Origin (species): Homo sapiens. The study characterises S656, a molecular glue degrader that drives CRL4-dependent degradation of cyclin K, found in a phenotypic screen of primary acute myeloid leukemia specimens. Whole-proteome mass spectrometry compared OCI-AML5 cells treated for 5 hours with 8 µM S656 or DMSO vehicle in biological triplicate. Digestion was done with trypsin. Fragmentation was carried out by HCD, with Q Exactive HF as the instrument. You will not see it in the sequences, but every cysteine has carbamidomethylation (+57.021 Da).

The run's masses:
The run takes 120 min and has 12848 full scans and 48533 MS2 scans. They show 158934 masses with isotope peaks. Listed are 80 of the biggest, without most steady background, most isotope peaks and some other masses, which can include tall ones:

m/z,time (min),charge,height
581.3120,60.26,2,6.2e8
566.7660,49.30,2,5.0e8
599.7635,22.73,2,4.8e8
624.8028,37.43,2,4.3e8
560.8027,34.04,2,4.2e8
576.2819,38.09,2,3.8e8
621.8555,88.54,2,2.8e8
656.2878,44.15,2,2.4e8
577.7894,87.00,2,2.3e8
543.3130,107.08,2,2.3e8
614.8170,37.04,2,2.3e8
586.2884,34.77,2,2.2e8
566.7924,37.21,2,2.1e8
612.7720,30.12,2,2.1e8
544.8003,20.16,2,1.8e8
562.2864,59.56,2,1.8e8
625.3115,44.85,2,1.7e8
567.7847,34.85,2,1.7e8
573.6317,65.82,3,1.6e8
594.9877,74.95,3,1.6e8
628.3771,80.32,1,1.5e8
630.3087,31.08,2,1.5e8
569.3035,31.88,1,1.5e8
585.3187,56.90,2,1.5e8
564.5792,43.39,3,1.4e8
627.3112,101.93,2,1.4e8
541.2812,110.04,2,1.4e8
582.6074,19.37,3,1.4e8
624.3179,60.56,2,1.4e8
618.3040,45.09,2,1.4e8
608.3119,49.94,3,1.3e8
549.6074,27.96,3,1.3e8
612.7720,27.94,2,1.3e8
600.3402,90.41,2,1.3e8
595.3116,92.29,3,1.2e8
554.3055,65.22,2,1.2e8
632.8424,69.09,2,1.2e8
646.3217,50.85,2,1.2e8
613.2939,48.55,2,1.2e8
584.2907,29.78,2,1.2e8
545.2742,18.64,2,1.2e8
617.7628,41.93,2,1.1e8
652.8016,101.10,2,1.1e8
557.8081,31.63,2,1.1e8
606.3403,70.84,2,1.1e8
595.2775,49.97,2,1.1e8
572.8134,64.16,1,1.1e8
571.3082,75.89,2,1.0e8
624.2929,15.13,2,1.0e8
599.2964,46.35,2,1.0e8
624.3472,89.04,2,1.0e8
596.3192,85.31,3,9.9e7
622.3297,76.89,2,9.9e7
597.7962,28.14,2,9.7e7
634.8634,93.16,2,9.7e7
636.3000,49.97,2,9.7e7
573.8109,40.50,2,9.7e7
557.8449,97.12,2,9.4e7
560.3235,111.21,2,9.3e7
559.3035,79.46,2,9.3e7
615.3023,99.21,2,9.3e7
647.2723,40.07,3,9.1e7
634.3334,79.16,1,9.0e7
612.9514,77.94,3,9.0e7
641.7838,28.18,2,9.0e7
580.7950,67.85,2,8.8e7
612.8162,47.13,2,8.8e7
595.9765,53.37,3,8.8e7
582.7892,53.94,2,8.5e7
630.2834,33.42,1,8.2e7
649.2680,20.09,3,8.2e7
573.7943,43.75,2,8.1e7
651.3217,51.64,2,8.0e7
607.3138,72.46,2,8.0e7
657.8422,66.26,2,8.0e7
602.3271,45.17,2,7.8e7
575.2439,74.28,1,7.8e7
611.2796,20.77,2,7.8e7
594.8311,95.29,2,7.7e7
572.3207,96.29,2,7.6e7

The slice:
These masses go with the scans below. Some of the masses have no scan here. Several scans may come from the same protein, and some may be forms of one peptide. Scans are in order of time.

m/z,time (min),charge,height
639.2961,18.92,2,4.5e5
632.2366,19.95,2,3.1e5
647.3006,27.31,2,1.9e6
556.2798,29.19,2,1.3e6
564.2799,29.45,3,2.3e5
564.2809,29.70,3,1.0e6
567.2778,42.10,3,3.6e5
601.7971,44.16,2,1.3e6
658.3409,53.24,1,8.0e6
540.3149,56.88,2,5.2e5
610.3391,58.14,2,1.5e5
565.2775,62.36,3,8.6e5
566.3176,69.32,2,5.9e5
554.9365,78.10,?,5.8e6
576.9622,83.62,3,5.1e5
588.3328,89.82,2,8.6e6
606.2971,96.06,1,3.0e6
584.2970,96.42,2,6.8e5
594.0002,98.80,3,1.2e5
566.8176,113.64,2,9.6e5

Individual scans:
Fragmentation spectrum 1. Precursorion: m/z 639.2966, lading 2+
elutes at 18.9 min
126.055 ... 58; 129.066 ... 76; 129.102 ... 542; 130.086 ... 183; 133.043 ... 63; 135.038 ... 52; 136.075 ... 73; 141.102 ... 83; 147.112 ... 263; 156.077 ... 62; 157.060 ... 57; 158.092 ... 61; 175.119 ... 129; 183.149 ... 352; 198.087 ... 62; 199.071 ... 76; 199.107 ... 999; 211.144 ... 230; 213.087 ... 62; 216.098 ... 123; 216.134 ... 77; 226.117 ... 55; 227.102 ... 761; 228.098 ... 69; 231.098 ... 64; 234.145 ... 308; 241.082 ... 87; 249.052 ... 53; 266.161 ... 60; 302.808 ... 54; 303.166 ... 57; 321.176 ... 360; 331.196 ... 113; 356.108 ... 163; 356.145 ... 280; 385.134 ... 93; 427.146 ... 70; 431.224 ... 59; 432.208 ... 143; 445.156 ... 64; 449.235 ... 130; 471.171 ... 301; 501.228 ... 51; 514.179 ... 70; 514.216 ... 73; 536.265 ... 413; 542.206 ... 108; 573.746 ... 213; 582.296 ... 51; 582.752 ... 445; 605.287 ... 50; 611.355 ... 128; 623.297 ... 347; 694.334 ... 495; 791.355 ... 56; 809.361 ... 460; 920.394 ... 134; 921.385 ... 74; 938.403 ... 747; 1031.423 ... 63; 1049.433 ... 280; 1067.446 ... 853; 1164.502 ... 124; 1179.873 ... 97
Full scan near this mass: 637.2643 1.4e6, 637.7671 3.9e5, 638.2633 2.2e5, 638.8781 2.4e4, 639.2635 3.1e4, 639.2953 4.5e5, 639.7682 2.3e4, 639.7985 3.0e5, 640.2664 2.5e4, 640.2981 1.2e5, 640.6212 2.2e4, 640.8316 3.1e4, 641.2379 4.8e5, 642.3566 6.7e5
Putative IDs: {"LPEEDASSQSSK": "firm, 99%"}
Annotation: 199.107 is internal PE-CO; 1067.446 is y10; 227.102 is internal PE; 938.403 is y9; 129.102 is y1-H2O; 694.334 is y7; 809.361 is y8; 582.752 is y11(2+); 536.265 is y5; 321.176 is y3; 183.149 is a2; 623.297 is y6; 234.145 is y2; 471.171 is internal PEED; 356.145 is internal PEE; 1049.433 is y10-H2O; 147.112 is y1; 211.144 is b2; 573.746 is y11-H2O(2+); 130.086 is y1-NH3; 432.208 is y4-NH3; 920.394 is y9-H2O; 449.235 is y4; 1164.502 is y11; 216.098 is internal SQ; 542.206 is internal PEEDA; 216.134 is y2-H2O; 921.385 is y9-NH3; 445.156 is internal EEDA; 198.087 is internal SQ-H2O; 431.224 is y4-H2O; 303.166 is y3-H2O; 791.355 is y8-H2O; 605.287 is y6-H2O

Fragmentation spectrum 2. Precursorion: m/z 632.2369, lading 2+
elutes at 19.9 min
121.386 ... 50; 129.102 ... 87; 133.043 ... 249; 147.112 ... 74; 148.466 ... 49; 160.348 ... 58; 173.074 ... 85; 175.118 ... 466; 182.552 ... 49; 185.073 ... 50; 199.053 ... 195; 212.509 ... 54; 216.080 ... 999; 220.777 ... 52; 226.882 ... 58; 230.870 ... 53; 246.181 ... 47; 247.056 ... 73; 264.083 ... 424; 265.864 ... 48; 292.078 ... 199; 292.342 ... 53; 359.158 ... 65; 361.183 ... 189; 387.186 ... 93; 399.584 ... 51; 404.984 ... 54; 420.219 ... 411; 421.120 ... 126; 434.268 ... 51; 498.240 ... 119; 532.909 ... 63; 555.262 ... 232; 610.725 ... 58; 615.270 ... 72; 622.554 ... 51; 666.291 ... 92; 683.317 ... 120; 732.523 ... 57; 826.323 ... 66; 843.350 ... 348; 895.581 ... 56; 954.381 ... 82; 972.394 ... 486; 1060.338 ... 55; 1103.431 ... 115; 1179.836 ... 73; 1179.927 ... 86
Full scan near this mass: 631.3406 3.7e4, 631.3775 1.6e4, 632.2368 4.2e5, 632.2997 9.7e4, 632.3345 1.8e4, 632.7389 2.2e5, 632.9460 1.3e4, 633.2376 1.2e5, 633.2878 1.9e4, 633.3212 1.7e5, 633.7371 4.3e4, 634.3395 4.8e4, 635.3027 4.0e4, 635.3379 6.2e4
Putative IDs: {"CMECQGHGER": "firm, 99%"}
Annotation: 972.394 is y8; 175.118 is y1; 264.083 is a2; 843.350 is y7; 133.043 is a1; 555.262 is y5; 292.078 is b2; 361.183 is y3; 421.120 is b3; 683.317 is y6; 498.240 is y4; 1103.431 is y9; 666.291 is y6-NH3; 954.381 is y8-H2O; 826.323 is y7-NH3

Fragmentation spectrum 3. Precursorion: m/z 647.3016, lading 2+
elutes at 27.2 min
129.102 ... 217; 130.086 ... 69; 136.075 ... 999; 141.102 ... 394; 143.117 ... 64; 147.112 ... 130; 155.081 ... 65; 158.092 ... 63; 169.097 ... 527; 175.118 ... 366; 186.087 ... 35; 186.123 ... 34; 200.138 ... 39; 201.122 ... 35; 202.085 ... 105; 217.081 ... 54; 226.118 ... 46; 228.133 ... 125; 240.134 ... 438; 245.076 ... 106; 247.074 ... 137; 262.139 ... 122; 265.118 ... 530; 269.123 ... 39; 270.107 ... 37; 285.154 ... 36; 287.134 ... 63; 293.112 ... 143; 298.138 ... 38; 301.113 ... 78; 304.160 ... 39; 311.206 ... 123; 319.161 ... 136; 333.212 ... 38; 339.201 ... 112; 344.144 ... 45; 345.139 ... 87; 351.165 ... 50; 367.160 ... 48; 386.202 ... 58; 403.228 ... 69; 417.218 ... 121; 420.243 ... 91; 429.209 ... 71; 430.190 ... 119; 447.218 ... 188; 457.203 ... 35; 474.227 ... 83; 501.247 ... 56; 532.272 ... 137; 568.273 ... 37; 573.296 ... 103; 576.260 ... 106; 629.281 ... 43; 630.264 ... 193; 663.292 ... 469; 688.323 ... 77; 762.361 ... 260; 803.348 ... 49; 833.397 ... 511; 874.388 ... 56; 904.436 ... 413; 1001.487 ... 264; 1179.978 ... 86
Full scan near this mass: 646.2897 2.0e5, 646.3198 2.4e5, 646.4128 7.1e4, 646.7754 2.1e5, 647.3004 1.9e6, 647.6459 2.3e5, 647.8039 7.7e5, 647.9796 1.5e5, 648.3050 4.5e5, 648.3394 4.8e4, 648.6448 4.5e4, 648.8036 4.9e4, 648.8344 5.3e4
Putative IDs: {"YEPAAVSEQGDK": "firm, 99%"}
Annotation: 136.075 is imm. Y; 265.118 is a2; 169.097 is internal PA; 833.397 is y8; 663.292 is y6; 240.134 is internal PAA; 904.436 is y9; 141.102 is internal PA-CO; 1001.487 is y10; 762.361 is y7; 129.102 is y1-H2O; 447.218 is y4; 293.112 is b2; 319.161 is y3; 147.112 is y1; 262.139 is y2; 430.190 is y4-NH3; 339.201 is internal PAAV; 576.260 is y5; 345.139 is internal SEQ; 301.113 is internal QGD; 429.209 is y4-H2O; 130.086 is y1-NH3; 158.092 is internal QG-CO; 501.247 is y10(2+); 217.081 is internal SE; 298.138 is internal EPA; 186.087 is internal QG

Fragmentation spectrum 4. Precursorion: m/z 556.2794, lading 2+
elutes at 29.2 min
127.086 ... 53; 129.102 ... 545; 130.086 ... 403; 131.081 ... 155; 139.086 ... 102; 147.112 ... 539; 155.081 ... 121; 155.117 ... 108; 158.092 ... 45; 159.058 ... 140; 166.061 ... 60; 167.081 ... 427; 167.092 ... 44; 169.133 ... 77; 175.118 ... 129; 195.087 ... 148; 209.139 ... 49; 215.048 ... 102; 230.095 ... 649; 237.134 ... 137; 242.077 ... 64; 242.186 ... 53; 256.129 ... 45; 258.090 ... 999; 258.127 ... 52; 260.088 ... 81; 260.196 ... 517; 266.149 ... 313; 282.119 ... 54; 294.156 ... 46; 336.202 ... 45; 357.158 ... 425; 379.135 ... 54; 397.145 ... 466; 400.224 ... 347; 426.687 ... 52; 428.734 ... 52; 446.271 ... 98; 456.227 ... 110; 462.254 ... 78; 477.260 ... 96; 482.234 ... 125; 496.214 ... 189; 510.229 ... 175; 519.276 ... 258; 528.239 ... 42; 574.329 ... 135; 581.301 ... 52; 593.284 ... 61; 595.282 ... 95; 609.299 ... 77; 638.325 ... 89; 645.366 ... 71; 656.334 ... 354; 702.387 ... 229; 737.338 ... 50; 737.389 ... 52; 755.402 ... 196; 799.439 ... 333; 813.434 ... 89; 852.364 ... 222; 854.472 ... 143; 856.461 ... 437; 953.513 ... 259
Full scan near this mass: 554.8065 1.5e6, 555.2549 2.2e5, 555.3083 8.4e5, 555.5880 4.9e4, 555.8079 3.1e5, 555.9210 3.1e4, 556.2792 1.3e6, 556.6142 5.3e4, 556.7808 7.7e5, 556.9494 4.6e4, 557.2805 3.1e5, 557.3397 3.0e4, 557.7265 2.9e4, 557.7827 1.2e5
Putative IDs: {"(+26)-ACVVHGSDLK": "good, 90%"}
Annotation: 258.090 is b2; 230.095 is a2; 129.102 is y1-H2O; 147.112 is y1; 260.196 is y2; 397.145 is internal HGSD; 357.158 is b3; 130.086 is y1-NH3; 656.334 is y6; 519.276 is y5; 852.364 is b8; 755.402 is y7; 195.087 is internal HG; 854.472 is y8; 237.134 is internal VH; 456.227 is b4; 638.325 is y6-H2O; 260.088 is internal GSD; 462.254 is y4; 242.077 is internal GSD-H2O; 593.284 is b5; 282.119 is internal HGS; 242.186 is y2-H2O; 426.687 is b8(2+); 737.389 is y7-H2O; 737.338 is b7; 209.139 is internal VH-CO; 294.156 is internal VHG; 336.202 is internal VVH; 167.092 is internal HG-CO

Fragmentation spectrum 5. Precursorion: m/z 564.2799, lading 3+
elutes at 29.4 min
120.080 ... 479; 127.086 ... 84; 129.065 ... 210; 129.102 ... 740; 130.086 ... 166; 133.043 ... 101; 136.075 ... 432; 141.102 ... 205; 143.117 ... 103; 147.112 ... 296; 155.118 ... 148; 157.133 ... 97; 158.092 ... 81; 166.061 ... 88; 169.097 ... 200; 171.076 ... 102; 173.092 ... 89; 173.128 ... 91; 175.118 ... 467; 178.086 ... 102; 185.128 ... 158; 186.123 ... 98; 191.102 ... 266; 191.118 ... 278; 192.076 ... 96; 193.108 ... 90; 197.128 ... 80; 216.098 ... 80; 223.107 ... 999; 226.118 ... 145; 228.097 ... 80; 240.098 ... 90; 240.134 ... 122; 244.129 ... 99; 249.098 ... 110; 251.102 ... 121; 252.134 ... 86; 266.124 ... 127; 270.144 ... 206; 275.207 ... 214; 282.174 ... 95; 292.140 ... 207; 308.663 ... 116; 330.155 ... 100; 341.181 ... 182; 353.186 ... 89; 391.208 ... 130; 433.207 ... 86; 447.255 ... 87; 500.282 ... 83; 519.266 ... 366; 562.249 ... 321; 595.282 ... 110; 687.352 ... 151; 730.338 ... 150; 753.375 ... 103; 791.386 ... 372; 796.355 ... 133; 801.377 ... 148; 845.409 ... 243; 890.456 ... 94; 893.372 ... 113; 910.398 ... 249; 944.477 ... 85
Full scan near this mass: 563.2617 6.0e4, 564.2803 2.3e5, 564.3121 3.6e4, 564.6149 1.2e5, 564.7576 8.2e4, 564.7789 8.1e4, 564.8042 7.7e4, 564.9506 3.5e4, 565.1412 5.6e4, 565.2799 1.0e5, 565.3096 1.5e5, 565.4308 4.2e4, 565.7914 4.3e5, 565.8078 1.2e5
Putative IDs: {"(+26)-DKYEPAAVSEQGDKK": "good, 85%", "none of these": "speculative, 15%"}
Annotation: 129.102 is y1-H2O; 136.075 is imm. Y; 791.386 is y7; 562.249 is b4; 147.112 is y1; 275.207 is y2; 270.144 is b2; 130.086 is y1-NH3; 730.338 is b6; 801.377 is b7; 240.134 is internal PAA; 330.155 is b5(2+); 890.456 is y8; 447.255 is y4; 433.207 is b3; 252.134 is b2-H2O

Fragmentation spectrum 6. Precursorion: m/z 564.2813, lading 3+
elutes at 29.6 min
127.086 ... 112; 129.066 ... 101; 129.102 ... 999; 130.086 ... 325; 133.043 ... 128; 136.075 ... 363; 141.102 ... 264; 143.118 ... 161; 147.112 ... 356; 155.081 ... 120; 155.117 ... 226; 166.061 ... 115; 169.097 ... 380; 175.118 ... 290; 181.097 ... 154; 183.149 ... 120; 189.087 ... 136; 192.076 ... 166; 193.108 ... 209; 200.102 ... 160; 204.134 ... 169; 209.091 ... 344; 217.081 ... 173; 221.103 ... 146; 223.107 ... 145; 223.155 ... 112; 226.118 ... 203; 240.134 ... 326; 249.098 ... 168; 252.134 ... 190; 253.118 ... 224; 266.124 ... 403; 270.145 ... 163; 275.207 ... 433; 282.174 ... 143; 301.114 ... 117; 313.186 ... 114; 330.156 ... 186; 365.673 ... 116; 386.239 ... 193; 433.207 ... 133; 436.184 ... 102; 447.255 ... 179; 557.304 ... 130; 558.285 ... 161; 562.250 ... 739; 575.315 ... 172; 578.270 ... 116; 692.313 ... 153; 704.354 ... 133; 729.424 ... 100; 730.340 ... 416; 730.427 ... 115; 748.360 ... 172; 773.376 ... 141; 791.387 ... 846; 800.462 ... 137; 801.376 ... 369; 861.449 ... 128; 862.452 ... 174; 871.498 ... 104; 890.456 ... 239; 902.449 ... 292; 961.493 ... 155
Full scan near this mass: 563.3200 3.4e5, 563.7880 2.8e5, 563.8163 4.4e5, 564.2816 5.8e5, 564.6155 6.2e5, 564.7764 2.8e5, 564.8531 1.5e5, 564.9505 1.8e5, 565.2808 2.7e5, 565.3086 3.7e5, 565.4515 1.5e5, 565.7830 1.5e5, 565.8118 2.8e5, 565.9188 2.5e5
The same precursor as scan 5 and at about the same time. Shared peaks include that scan's b5(2+), b6, b7, y1, y2, y4, y7 and y8.
Putative IDs: {"(+26)-DKYEPAAVSEQGDKK": "good, 90%"}
Annotation: 129.102 is y1-H2O; 791.387 is y7; 562.250 is b4; 275.207 is y2; 730.340 is b6; 169.097 is internal PA; 801.376 is b7; 136.075 is imm. Y; 147.112 is y1; 240.134 is internal PAA; 130.086 is y1-NH3; 141.102 is internal PA-CO; 890.456 is y8; 253.118 is b2-NH3; 252.134 is b2-H2O; 330.156 is b5(2+); 447.255 is y4; 217.081 is internal SE; 575.315 is y5; 270.145 is b2; 961.493 is y9; 773.376 is y7-H2O; 189.087 is internal SE-CO; 433.207 is b3; 704.354 is y6; 557.304 is y5-H2O; 301.114 is internal QGD; 365.673 is b6(2+)

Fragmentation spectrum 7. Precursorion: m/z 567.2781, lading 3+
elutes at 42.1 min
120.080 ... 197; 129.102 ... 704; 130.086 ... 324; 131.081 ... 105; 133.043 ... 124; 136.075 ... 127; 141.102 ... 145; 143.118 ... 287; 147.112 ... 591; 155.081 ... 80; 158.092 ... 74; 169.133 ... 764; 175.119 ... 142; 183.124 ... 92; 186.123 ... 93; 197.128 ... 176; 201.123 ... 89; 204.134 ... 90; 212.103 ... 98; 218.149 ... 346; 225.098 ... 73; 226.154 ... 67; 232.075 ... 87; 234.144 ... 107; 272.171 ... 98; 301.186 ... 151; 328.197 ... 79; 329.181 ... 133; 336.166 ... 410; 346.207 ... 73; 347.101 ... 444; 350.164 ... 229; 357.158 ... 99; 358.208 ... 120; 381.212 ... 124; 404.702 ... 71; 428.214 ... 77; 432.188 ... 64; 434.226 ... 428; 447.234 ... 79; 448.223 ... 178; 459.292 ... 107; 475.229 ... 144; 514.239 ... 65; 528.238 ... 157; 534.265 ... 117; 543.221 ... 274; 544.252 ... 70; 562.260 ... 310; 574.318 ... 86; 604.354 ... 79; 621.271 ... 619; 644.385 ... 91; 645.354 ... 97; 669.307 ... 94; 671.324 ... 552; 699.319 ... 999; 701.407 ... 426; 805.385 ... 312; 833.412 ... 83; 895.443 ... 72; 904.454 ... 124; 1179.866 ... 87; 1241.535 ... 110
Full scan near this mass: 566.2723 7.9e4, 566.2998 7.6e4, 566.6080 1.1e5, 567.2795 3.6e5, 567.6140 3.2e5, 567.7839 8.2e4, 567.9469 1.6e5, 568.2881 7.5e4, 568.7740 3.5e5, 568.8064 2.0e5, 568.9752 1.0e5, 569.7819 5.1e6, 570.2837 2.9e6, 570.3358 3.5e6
Putative IDs: {"(+26)-RYESHPVCADLQAK": "good, 85%", "none of these": "speculative, 15%"}
Annotation: 699.319 is b5; 169.133 is internal PV-CO; 129.102 is y1-H2O; 621.271 is b10(2+); 147.112 is y1; 671.324 is a5; 347.101 is internal CAD; 218.149 is y2; 130.086 is y1-NH3; 805.385 is y7; 562.260 is b4; 543.221 is internal PVCAD; 350.164 is b5(2+); 448.223 is b7(2+); 197.128 is internal PV; 528.238 is b8(2+); 475.229 is b3; 329.181 is y3-NH3; 136.075 is imm. Y; 904.454 is y8; 133.043 is imm. C(cam); 534.265 is a4; 1241.535 is b10; 459.292 is y4; 357.158 is internal PVC; 645.354 is y6; 183.124 is b1; 201.123 is y2-NH3; 232.075 is internal CA; 574.318 is y5; 328.197 is y3-H2O; 447.234 is a3; 428.214 is internal ADLQ; 346.207 is y3; 225.098 is internal SH; 895.443 is b7; 544.252 is b4-H2O

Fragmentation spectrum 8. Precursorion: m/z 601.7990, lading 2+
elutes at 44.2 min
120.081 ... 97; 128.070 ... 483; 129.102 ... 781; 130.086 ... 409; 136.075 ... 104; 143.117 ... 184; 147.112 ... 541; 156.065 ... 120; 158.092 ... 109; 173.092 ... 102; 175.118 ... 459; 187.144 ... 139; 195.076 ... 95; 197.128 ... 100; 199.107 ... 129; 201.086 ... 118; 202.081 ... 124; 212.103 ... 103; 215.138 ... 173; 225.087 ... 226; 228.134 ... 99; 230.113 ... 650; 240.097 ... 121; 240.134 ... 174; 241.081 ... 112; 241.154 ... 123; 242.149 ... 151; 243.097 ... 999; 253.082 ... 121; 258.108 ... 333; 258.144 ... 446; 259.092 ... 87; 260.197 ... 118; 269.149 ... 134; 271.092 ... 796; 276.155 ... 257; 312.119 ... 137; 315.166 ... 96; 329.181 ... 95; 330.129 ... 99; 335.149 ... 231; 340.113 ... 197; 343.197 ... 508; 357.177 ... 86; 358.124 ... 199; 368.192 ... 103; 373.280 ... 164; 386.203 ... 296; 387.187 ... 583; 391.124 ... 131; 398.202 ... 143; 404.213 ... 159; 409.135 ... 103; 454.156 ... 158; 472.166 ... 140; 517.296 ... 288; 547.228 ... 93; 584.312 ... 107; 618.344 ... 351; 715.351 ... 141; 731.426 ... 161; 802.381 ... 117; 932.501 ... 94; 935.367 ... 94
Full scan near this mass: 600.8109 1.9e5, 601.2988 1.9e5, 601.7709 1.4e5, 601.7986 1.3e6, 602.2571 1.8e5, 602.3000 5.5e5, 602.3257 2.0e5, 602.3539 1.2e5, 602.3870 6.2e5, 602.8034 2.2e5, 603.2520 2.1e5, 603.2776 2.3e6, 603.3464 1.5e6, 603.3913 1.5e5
Putative IDs: {"(+26)-EDSNLTLQEK": "good, 90%"}
Annotation: 243.097 is a2; 271.092 is b2; 129.102 is y1-H2O; 230.113 is internal QE-CO; 387.187 is y3-NH3; 147.112 is y1; 343.197 is internal TLQ; 128.070 is a1; 258.144 is y2-H2O; 130.086 is y1-NH3; 618.344 is y5; 258.108 is internal QE; 386.203 is y3-H2O; 517.296 is y4; 276.155 is y2; 358.124 is b3; 340.113 is b3-H2O; 215.138 is internal LT; 731.426 is y6; 404.213 is y3; 454.156 is b4-H2O; 242.149 is internal LQ; 472.166 is b4; 187.144 is internal LT-CO; 202.081 is internal SN; 253.082 is b2-H2O; 240.097 is internal QE-H2O; 156.065 is b1; 197.128 is internal LT-H2O; 228.134 is internal NL; 330.129 is a3; 315.166 is internal SNL; 329.181 is internal NLT; 932.501 is y8

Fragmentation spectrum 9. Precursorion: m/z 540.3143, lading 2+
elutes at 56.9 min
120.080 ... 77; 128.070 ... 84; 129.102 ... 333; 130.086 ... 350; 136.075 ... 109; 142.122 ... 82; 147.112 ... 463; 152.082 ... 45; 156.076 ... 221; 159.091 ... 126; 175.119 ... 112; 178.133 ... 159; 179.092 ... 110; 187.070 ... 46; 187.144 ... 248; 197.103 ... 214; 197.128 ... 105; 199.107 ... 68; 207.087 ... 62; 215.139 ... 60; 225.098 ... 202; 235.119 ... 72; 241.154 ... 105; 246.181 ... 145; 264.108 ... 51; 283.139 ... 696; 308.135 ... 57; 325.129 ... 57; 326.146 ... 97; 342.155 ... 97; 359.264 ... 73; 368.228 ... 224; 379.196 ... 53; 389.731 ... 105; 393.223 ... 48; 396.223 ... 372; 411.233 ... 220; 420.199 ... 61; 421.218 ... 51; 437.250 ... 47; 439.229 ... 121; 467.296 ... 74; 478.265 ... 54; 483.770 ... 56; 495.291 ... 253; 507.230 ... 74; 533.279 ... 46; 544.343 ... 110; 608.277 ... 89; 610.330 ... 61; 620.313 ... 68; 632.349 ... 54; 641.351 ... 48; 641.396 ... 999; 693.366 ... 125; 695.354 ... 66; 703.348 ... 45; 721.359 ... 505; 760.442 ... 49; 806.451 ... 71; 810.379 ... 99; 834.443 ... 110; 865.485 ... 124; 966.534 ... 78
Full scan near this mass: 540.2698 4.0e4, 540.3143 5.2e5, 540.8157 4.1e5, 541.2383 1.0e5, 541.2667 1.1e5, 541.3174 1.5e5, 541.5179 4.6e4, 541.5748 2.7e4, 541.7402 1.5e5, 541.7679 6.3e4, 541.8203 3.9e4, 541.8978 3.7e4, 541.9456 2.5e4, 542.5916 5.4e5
Putative IDs: {"ITSHPGQIVK": "firm, 99%"}
Annotation: 641.396 is y6; 283.139 is internal PGQ; 721.359 is b7; 147.112 is y1; 396.223 is internal PGQI; 130.086 is y1-NH3; 129.102 is y1-H2O; 495.291 is internal PGQIV; 187.144 is a2; 411.233 is a4; 197.103 is internal SH-CO; 225.098 is internal SH; 246.181 is y2; 693.366 is a7; 865.485 is y8; 439.229 is b4; 834.443 is b8; 544.343 is y5; 197.128 is b2-H2O; 389.731 is y7(2+); 326.146 is internal TSH; 966.534 is y9; 359.264 is y3; 235.119 is internal HP; 806.451 is a8; 207.087 is internal SH-H2O; 420.199 is internal HPGQ; 215.139 is b2; 308.135 is internal TSH-H2O; 483.770 is y9(2+); 421.218 is b4-H2O; 703.348 is b7-H2O

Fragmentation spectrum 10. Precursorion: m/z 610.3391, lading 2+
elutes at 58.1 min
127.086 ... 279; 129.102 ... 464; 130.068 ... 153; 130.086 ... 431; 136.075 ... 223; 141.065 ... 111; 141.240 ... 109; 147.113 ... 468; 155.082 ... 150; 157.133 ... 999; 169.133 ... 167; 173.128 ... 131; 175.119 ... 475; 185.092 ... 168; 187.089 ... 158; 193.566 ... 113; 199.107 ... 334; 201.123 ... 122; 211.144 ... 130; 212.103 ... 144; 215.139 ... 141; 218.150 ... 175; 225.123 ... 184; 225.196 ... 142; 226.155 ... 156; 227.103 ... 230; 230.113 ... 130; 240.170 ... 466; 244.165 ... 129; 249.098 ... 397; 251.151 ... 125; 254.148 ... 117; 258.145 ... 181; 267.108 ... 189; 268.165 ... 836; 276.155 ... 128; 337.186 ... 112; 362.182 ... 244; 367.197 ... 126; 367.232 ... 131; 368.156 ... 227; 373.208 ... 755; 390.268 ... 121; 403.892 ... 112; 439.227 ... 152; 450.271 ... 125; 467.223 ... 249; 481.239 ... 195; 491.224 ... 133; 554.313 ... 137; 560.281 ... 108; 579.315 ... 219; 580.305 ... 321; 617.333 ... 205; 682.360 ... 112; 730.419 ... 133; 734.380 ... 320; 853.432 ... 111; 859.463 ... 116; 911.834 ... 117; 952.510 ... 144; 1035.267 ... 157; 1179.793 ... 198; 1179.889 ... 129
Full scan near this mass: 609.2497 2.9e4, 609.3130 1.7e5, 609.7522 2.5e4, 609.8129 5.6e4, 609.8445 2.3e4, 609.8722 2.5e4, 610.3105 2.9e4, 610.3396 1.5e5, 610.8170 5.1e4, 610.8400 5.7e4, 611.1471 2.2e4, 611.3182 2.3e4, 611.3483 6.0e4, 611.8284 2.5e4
Putative IDs: {"(+26)-LQVTEHLPEK": "good, 90%"}
Annotation: 268.165 is b2; 373.208 is y3; 147.113 is y1; 240.170 is a2; 129.102 is y1-H2O; 130.086 is y1-NH3; 734.380 is b6; 467.223 is internal VTEH; 368.156 is internal TEH; 579.315 is b5-H2O; 481.239 is internal TEHL; 258.145 is y2-H2O; 952.510 is y8; 367.232 is b3; 276.155 is y2; 450.271 is b4-H2O; 853.432 is y7

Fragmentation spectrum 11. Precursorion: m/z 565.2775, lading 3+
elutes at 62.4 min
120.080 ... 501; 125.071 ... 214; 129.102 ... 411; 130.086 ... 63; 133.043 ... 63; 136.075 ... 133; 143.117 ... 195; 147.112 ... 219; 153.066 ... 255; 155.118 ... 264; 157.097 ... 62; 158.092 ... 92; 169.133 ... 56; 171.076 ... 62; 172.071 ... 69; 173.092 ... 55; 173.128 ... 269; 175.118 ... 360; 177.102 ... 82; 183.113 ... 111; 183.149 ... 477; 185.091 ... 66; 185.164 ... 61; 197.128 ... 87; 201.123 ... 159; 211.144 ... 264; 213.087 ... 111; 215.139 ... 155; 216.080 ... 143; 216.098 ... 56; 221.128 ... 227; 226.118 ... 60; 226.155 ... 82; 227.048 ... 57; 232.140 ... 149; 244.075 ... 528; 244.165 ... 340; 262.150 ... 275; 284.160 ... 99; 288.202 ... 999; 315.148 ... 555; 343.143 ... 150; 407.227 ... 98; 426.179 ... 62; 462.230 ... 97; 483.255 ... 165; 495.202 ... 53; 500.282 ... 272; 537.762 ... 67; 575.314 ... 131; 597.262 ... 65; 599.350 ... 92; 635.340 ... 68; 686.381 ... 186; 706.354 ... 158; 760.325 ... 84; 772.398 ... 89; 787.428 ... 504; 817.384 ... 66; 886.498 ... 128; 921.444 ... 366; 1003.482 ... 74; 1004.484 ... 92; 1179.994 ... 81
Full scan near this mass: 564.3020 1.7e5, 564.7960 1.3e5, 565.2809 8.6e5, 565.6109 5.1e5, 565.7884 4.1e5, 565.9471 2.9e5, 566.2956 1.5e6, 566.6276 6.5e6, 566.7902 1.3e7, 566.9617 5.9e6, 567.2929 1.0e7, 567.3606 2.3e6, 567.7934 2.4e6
Putative IDs: {"LSTFGNAGSSHLDYPK": "firm, 99%"}
Annotation: 120.080 is imm. F; 129.102 is y1-H2O; 244.165 is y2; 173.128 is a2; 147.112 is y1; 201.123 is b2; 136.075 is imm. Y; 183.113 is b2-H2O; 284.160 is b3-H2O; 407.227 is y3; 1004.484 is y9 isotope; 772.398 is y6; 226.155 is y2-H2O; 1003.482 is y9; 635.340 is y5; 537.762 is y10(2+); 817.384 is b9-H2O; 130.086 is y1-NH3; 216.098 is internal AGS

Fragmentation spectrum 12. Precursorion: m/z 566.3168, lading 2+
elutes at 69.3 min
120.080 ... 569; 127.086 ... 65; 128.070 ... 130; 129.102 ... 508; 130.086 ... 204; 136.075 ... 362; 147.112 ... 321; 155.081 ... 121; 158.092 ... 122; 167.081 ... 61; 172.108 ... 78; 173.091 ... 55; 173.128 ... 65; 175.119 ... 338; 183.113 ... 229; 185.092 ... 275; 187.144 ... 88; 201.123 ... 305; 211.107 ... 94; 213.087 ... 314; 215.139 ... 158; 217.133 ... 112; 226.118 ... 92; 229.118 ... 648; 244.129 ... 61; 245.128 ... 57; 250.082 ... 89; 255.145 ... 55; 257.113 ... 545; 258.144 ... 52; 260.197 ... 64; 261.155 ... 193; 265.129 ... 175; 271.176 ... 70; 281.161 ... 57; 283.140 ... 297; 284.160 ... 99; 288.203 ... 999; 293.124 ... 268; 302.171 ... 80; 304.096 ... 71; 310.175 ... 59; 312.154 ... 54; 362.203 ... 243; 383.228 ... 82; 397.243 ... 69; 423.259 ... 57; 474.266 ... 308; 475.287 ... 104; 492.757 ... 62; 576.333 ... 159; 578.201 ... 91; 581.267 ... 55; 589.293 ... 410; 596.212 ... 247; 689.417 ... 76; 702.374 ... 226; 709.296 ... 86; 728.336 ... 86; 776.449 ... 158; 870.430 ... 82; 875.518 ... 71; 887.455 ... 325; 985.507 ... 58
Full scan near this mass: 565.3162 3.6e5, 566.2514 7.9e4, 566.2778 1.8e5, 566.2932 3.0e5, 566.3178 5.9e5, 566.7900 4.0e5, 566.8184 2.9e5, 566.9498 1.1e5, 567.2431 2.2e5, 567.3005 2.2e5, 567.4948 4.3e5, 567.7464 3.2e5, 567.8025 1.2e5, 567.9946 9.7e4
Putative IDs: {"(+26)-TEVSLTLTNK": "good, 85%", "none of these": "speculative, 15%"}
Annotation: 229.118 is a2; 257.113 is b2; 129.102 is y1-H2O; 147.112 is y1; 362.203 is y3; 130.086 is y1-NH3; 261.155 is y2; 576.333 is y5; 776.449 is y7; 128.070 is b1; 475.287 is y4; 284.160 is internal SLT-H2O; 302.171 is internal SLT; 689.417 is y6; 875.518 is y8; 244.129 is y2-NH3

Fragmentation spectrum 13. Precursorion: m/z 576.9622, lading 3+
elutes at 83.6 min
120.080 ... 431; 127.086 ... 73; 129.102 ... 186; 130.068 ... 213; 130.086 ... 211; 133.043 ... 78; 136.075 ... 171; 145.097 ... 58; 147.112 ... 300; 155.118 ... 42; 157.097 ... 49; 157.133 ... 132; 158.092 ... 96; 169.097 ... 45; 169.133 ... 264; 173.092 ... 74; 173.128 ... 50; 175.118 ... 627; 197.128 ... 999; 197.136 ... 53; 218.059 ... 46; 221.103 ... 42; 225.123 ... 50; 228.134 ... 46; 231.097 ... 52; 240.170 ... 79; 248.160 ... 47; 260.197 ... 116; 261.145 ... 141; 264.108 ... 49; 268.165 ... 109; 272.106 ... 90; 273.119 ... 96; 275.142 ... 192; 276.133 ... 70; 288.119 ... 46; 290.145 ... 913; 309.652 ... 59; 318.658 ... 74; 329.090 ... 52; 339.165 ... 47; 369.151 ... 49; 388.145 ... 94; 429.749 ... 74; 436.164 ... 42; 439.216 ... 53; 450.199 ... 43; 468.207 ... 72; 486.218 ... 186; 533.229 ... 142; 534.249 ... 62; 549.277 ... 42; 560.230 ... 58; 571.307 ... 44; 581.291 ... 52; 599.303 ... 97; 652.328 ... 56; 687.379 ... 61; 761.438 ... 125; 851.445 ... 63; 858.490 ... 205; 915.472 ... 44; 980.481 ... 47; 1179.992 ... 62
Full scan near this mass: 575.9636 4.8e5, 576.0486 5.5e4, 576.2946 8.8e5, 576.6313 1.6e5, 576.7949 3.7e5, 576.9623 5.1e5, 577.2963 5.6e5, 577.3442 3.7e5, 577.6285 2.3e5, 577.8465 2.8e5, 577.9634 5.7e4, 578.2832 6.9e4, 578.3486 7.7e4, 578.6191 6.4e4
Putative IDs: {"(+26)-IQSGHSLEGCFQVIK": "good, 85%", "none of these": "speculative, 15%"}
Annotation: 120.080 is imm. F; 147.112 is y1; 130.086 is y1-NH3; 275.142 is b5(2+); 129.102 is y1-H2O; 260.197 is y2; 268.165 is b2; 273.119 is internal QSG; 240.170 is a2; 133.043 is imm. C(cam); 318.658 is b6(2+); 851.445 is y7; 309.652 is b6-H2O(2+); 369.151 is internal SGHS; 980.481 is y8; 549.277 is b5; 436.164 is internal CFQ

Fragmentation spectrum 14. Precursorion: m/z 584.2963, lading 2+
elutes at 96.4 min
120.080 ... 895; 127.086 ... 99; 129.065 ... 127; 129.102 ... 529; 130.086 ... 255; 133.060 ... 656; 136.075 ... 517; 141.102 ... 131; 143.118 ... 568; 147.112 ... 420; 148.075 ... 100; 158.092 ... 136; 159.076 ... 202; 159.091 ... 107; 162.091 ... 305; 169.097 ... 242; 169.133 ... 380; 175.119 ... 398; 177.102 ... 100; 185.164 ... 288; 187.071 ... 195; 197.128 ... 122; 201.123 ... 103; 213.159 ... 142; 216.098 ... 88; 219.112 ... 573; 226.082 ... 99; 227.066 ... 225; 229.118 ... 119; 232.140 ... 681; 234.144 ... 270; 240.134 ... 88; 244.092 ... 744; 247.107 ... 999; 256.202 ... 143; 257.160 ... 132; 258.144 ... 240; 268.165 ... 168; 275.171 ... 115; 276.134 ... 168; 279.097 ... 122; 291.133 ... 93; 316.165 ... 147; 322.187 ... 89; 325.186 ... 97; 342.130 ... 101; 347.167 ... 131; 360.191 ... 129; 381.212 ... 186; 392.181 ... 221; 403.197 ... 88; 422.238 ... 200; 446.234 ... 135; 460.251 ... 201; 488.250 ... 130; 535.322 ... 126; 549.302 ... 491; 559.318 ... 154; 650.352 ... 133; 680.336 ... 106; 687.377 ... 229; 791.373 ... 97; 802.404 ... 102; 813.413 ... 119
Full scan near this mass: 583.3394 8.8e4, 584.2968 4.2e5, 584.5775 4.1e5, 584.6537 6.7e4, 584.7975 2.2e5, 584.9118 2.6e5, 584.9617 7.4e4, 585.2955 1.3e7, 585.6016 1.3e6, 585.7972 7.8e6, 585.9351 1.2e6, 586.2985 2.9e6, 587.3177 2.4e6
Putative IDs: {"(+26)-YGIQMPAFSK": "good, 90%"}
Annotation: 247.107 is b2; 120.080 is imm. F; 219.112 is a2; 129.102 is y1-H2O; 136.075 is imm. Y; 549.302 is y5; 147.112 is y1; 162.091 is a1; 234.144 is y2; 130.086 is y1-NH3; 460.251 is a4; 381.212 is y3; 316.165 is internal PAF; 488.250 is b4; 360.191 is b3; 680.336 is y6; 791.373 is y7-NH3; 403.197 is internal PAFS

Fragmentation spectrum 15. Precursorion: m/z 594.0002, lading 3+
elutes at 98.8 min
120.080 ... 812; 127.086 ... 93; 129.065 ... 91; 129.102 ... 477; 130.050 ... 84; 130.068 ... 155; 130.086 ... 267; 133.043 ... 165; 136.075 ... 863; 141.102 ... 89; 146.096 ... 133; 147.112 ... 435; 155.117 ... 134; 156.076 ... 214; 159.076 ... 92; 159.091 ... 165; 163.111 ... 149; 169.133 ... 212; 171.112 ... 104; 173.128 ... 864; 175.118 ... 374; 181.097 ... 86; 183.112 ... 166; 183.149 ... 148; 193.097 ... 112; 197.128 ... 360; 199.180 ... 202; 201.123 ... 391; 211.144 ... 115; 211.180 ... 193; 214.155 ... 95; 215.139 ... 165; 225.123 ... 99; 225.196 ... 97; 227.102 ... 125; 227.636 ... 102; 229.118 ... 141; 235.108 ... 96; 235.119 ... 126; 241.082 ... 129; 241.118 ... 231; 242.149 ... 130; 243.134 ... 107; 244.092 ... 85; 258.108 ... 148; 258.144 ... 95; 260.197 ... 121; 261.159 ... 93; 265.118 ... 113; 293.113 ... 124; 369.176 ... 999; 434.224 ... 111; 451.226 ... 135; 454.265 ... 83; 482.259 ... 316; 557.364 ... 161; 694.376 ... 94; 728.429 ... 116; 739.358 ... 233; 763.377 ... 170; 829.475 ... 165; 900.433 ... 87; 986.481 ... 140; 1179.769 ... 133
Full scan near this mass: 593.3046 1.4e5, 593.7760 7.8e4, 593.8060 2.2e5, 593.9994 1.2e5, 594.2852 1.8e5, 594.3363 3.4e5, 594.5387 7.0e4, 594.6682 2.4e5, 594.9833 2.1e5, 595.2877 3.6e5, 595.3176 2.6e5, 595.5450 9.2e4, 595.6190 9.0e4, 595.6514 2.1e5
Putative IDs: {"(+26)-VDQIQEIVTGNPTVIK": "good, 90%"}
Annotation: 369.176 is b3; 129.102 is y1-H2O; 147.112 is y1; 482.259 is b4; 130.086 is y1-NH3; 739.358 is b6; 241.118 is b2; 829.475 is y8; 557.364 is y5; 260.197 is y2; 728.429 is y7; 258.144 is internal VTG; 454.265 is a4

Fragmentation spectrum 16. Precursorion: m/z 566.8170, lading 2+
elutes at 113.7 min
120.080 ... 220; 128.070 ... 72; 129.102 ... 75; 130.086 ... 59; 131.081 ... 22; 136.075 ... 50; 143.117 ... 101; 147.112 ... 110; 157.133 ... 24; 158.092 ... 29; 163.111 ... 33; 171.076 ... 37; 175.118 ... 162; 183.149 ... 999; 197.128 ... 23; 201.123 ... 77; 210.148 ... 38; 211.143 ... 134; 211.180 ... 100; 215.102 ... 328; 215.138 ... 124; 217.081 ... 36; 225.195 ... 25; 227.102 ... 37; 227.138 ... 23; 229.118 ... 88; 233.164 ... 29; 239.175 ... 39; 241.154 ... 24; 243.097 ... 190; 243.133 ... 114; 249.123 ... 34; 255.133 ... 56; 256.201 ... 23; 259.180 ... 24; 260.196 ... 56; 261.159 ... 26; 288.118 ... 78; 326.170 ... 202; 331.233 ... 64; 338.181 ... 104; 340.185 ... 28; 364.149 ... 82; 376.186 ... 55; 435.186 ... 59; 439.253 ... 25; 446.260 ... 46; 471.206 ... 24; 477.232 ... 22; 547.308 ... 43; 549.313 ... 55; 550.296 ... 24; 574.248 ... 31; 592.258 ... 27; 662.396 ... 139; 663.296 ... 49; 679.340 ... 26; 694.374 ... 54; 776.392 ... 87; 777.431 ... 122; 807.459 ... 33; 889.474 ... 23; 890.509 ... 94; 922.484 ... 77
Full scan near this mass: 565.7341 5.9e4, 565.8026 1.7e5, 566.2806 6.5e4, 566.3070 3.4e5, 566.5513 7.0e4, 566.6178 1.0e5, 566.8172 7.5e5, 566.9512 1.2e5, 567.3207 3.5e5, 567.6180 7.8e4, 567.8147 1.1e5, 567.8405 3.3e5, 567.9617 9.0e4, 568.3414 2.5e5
Putative IDs: {"(+26)-AIDLFTDAIK": "good, 85%", "none of these": "speculative, 15%"}
Annotation: 183.149 is a2; 120.080 is imm. F; 326.170 is b3; 211.143 is b2; 147.112 is y1; 364.149 is internal FTD; 288.118 is internal TDA; 922.484 is y8; 129.102 is y1-H2O; 331.233 is y3; 435.186 is internal FTDA; 130.086 is y1-NH3; 260.196 is y2; 376.186 is internal DLF; 694.374 is y6; 446.260 is y4; 547.308 is y5; 807.459 is y7; 439.253 is b4; 477.232 is internal DLFT

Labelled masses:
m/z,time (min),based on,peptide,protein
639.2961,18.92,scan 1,LPEEDASSQSSK,HELB
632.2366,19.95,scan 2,CMECQGHGER,DNAJA1
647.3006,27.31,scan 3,YEPAAVSEQGDK,ATP1A1
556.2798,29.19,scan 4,(+26)-ACVVHGSDLK,ATP1A1 (or a close relative)
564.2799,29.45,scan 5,(+26)-DKYEPAAVSEQGDKK,ATP1A1
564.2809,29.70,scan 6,(+26)-DKYEPAAVSEQGDKK,ATP1A1
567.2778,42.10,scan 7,(+26)-RYESHPVCADLQAK,CHCHD3
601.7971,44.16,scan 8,(+26)-EDSNLTLQEK,IQGAP1
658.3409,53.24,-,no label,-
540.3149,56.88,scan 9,ITSHPGQIVK,DNAJA1
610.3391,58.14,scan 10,(+26)-LQVTEHLPEK,TIMMDC1
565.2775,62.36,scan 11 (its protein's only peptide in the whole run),LSTFGNAGSSHLDYPK,RAD1 (rests on one peptide)
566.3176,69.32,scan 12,(+26)-TEVSLTLTNK,IQGAP1
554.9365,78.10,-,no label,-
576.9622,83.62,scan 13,(+26)-IQSGHSLEGCFQVIK,UBA6
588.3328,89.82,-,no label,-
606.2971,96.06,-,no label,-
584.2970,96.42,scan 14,(+26)-YGIQMPAFSK,IQGAP1
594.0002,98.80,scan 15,(+26)-VDQIQEIVTGNPTVIK,IQGAP1
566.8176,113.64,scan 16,(+26)-AIDLFTDAIK,ST13P4 (or a close relative)

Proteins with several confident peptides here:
- Scans 2 and 9: 2 peptides of DnaJ homolog subfamily A member 1 (DNAJA1, P31689). These scans cover residues 177-186 and 287-296 of its 397 residues.
- Scans 3, 4, 5 and 6: 3 peptides of Sodium/potassium-transporting ATPase subunit alpha-1 (ATP1A1, P05023). These scans cover residues 8-22 and 662-671 of its 1023 residues. 1 of the peptides could also come from a close relative.
- Scans 8, 12, 14 and 15: 4 peptides of Ras GTPase-activating-like protein IQGAP1 (IQGAP1, P46940). These scans cover residues 192-201, 1038-1053, 1359-1368 and 1446-1455 of its 1657 residues.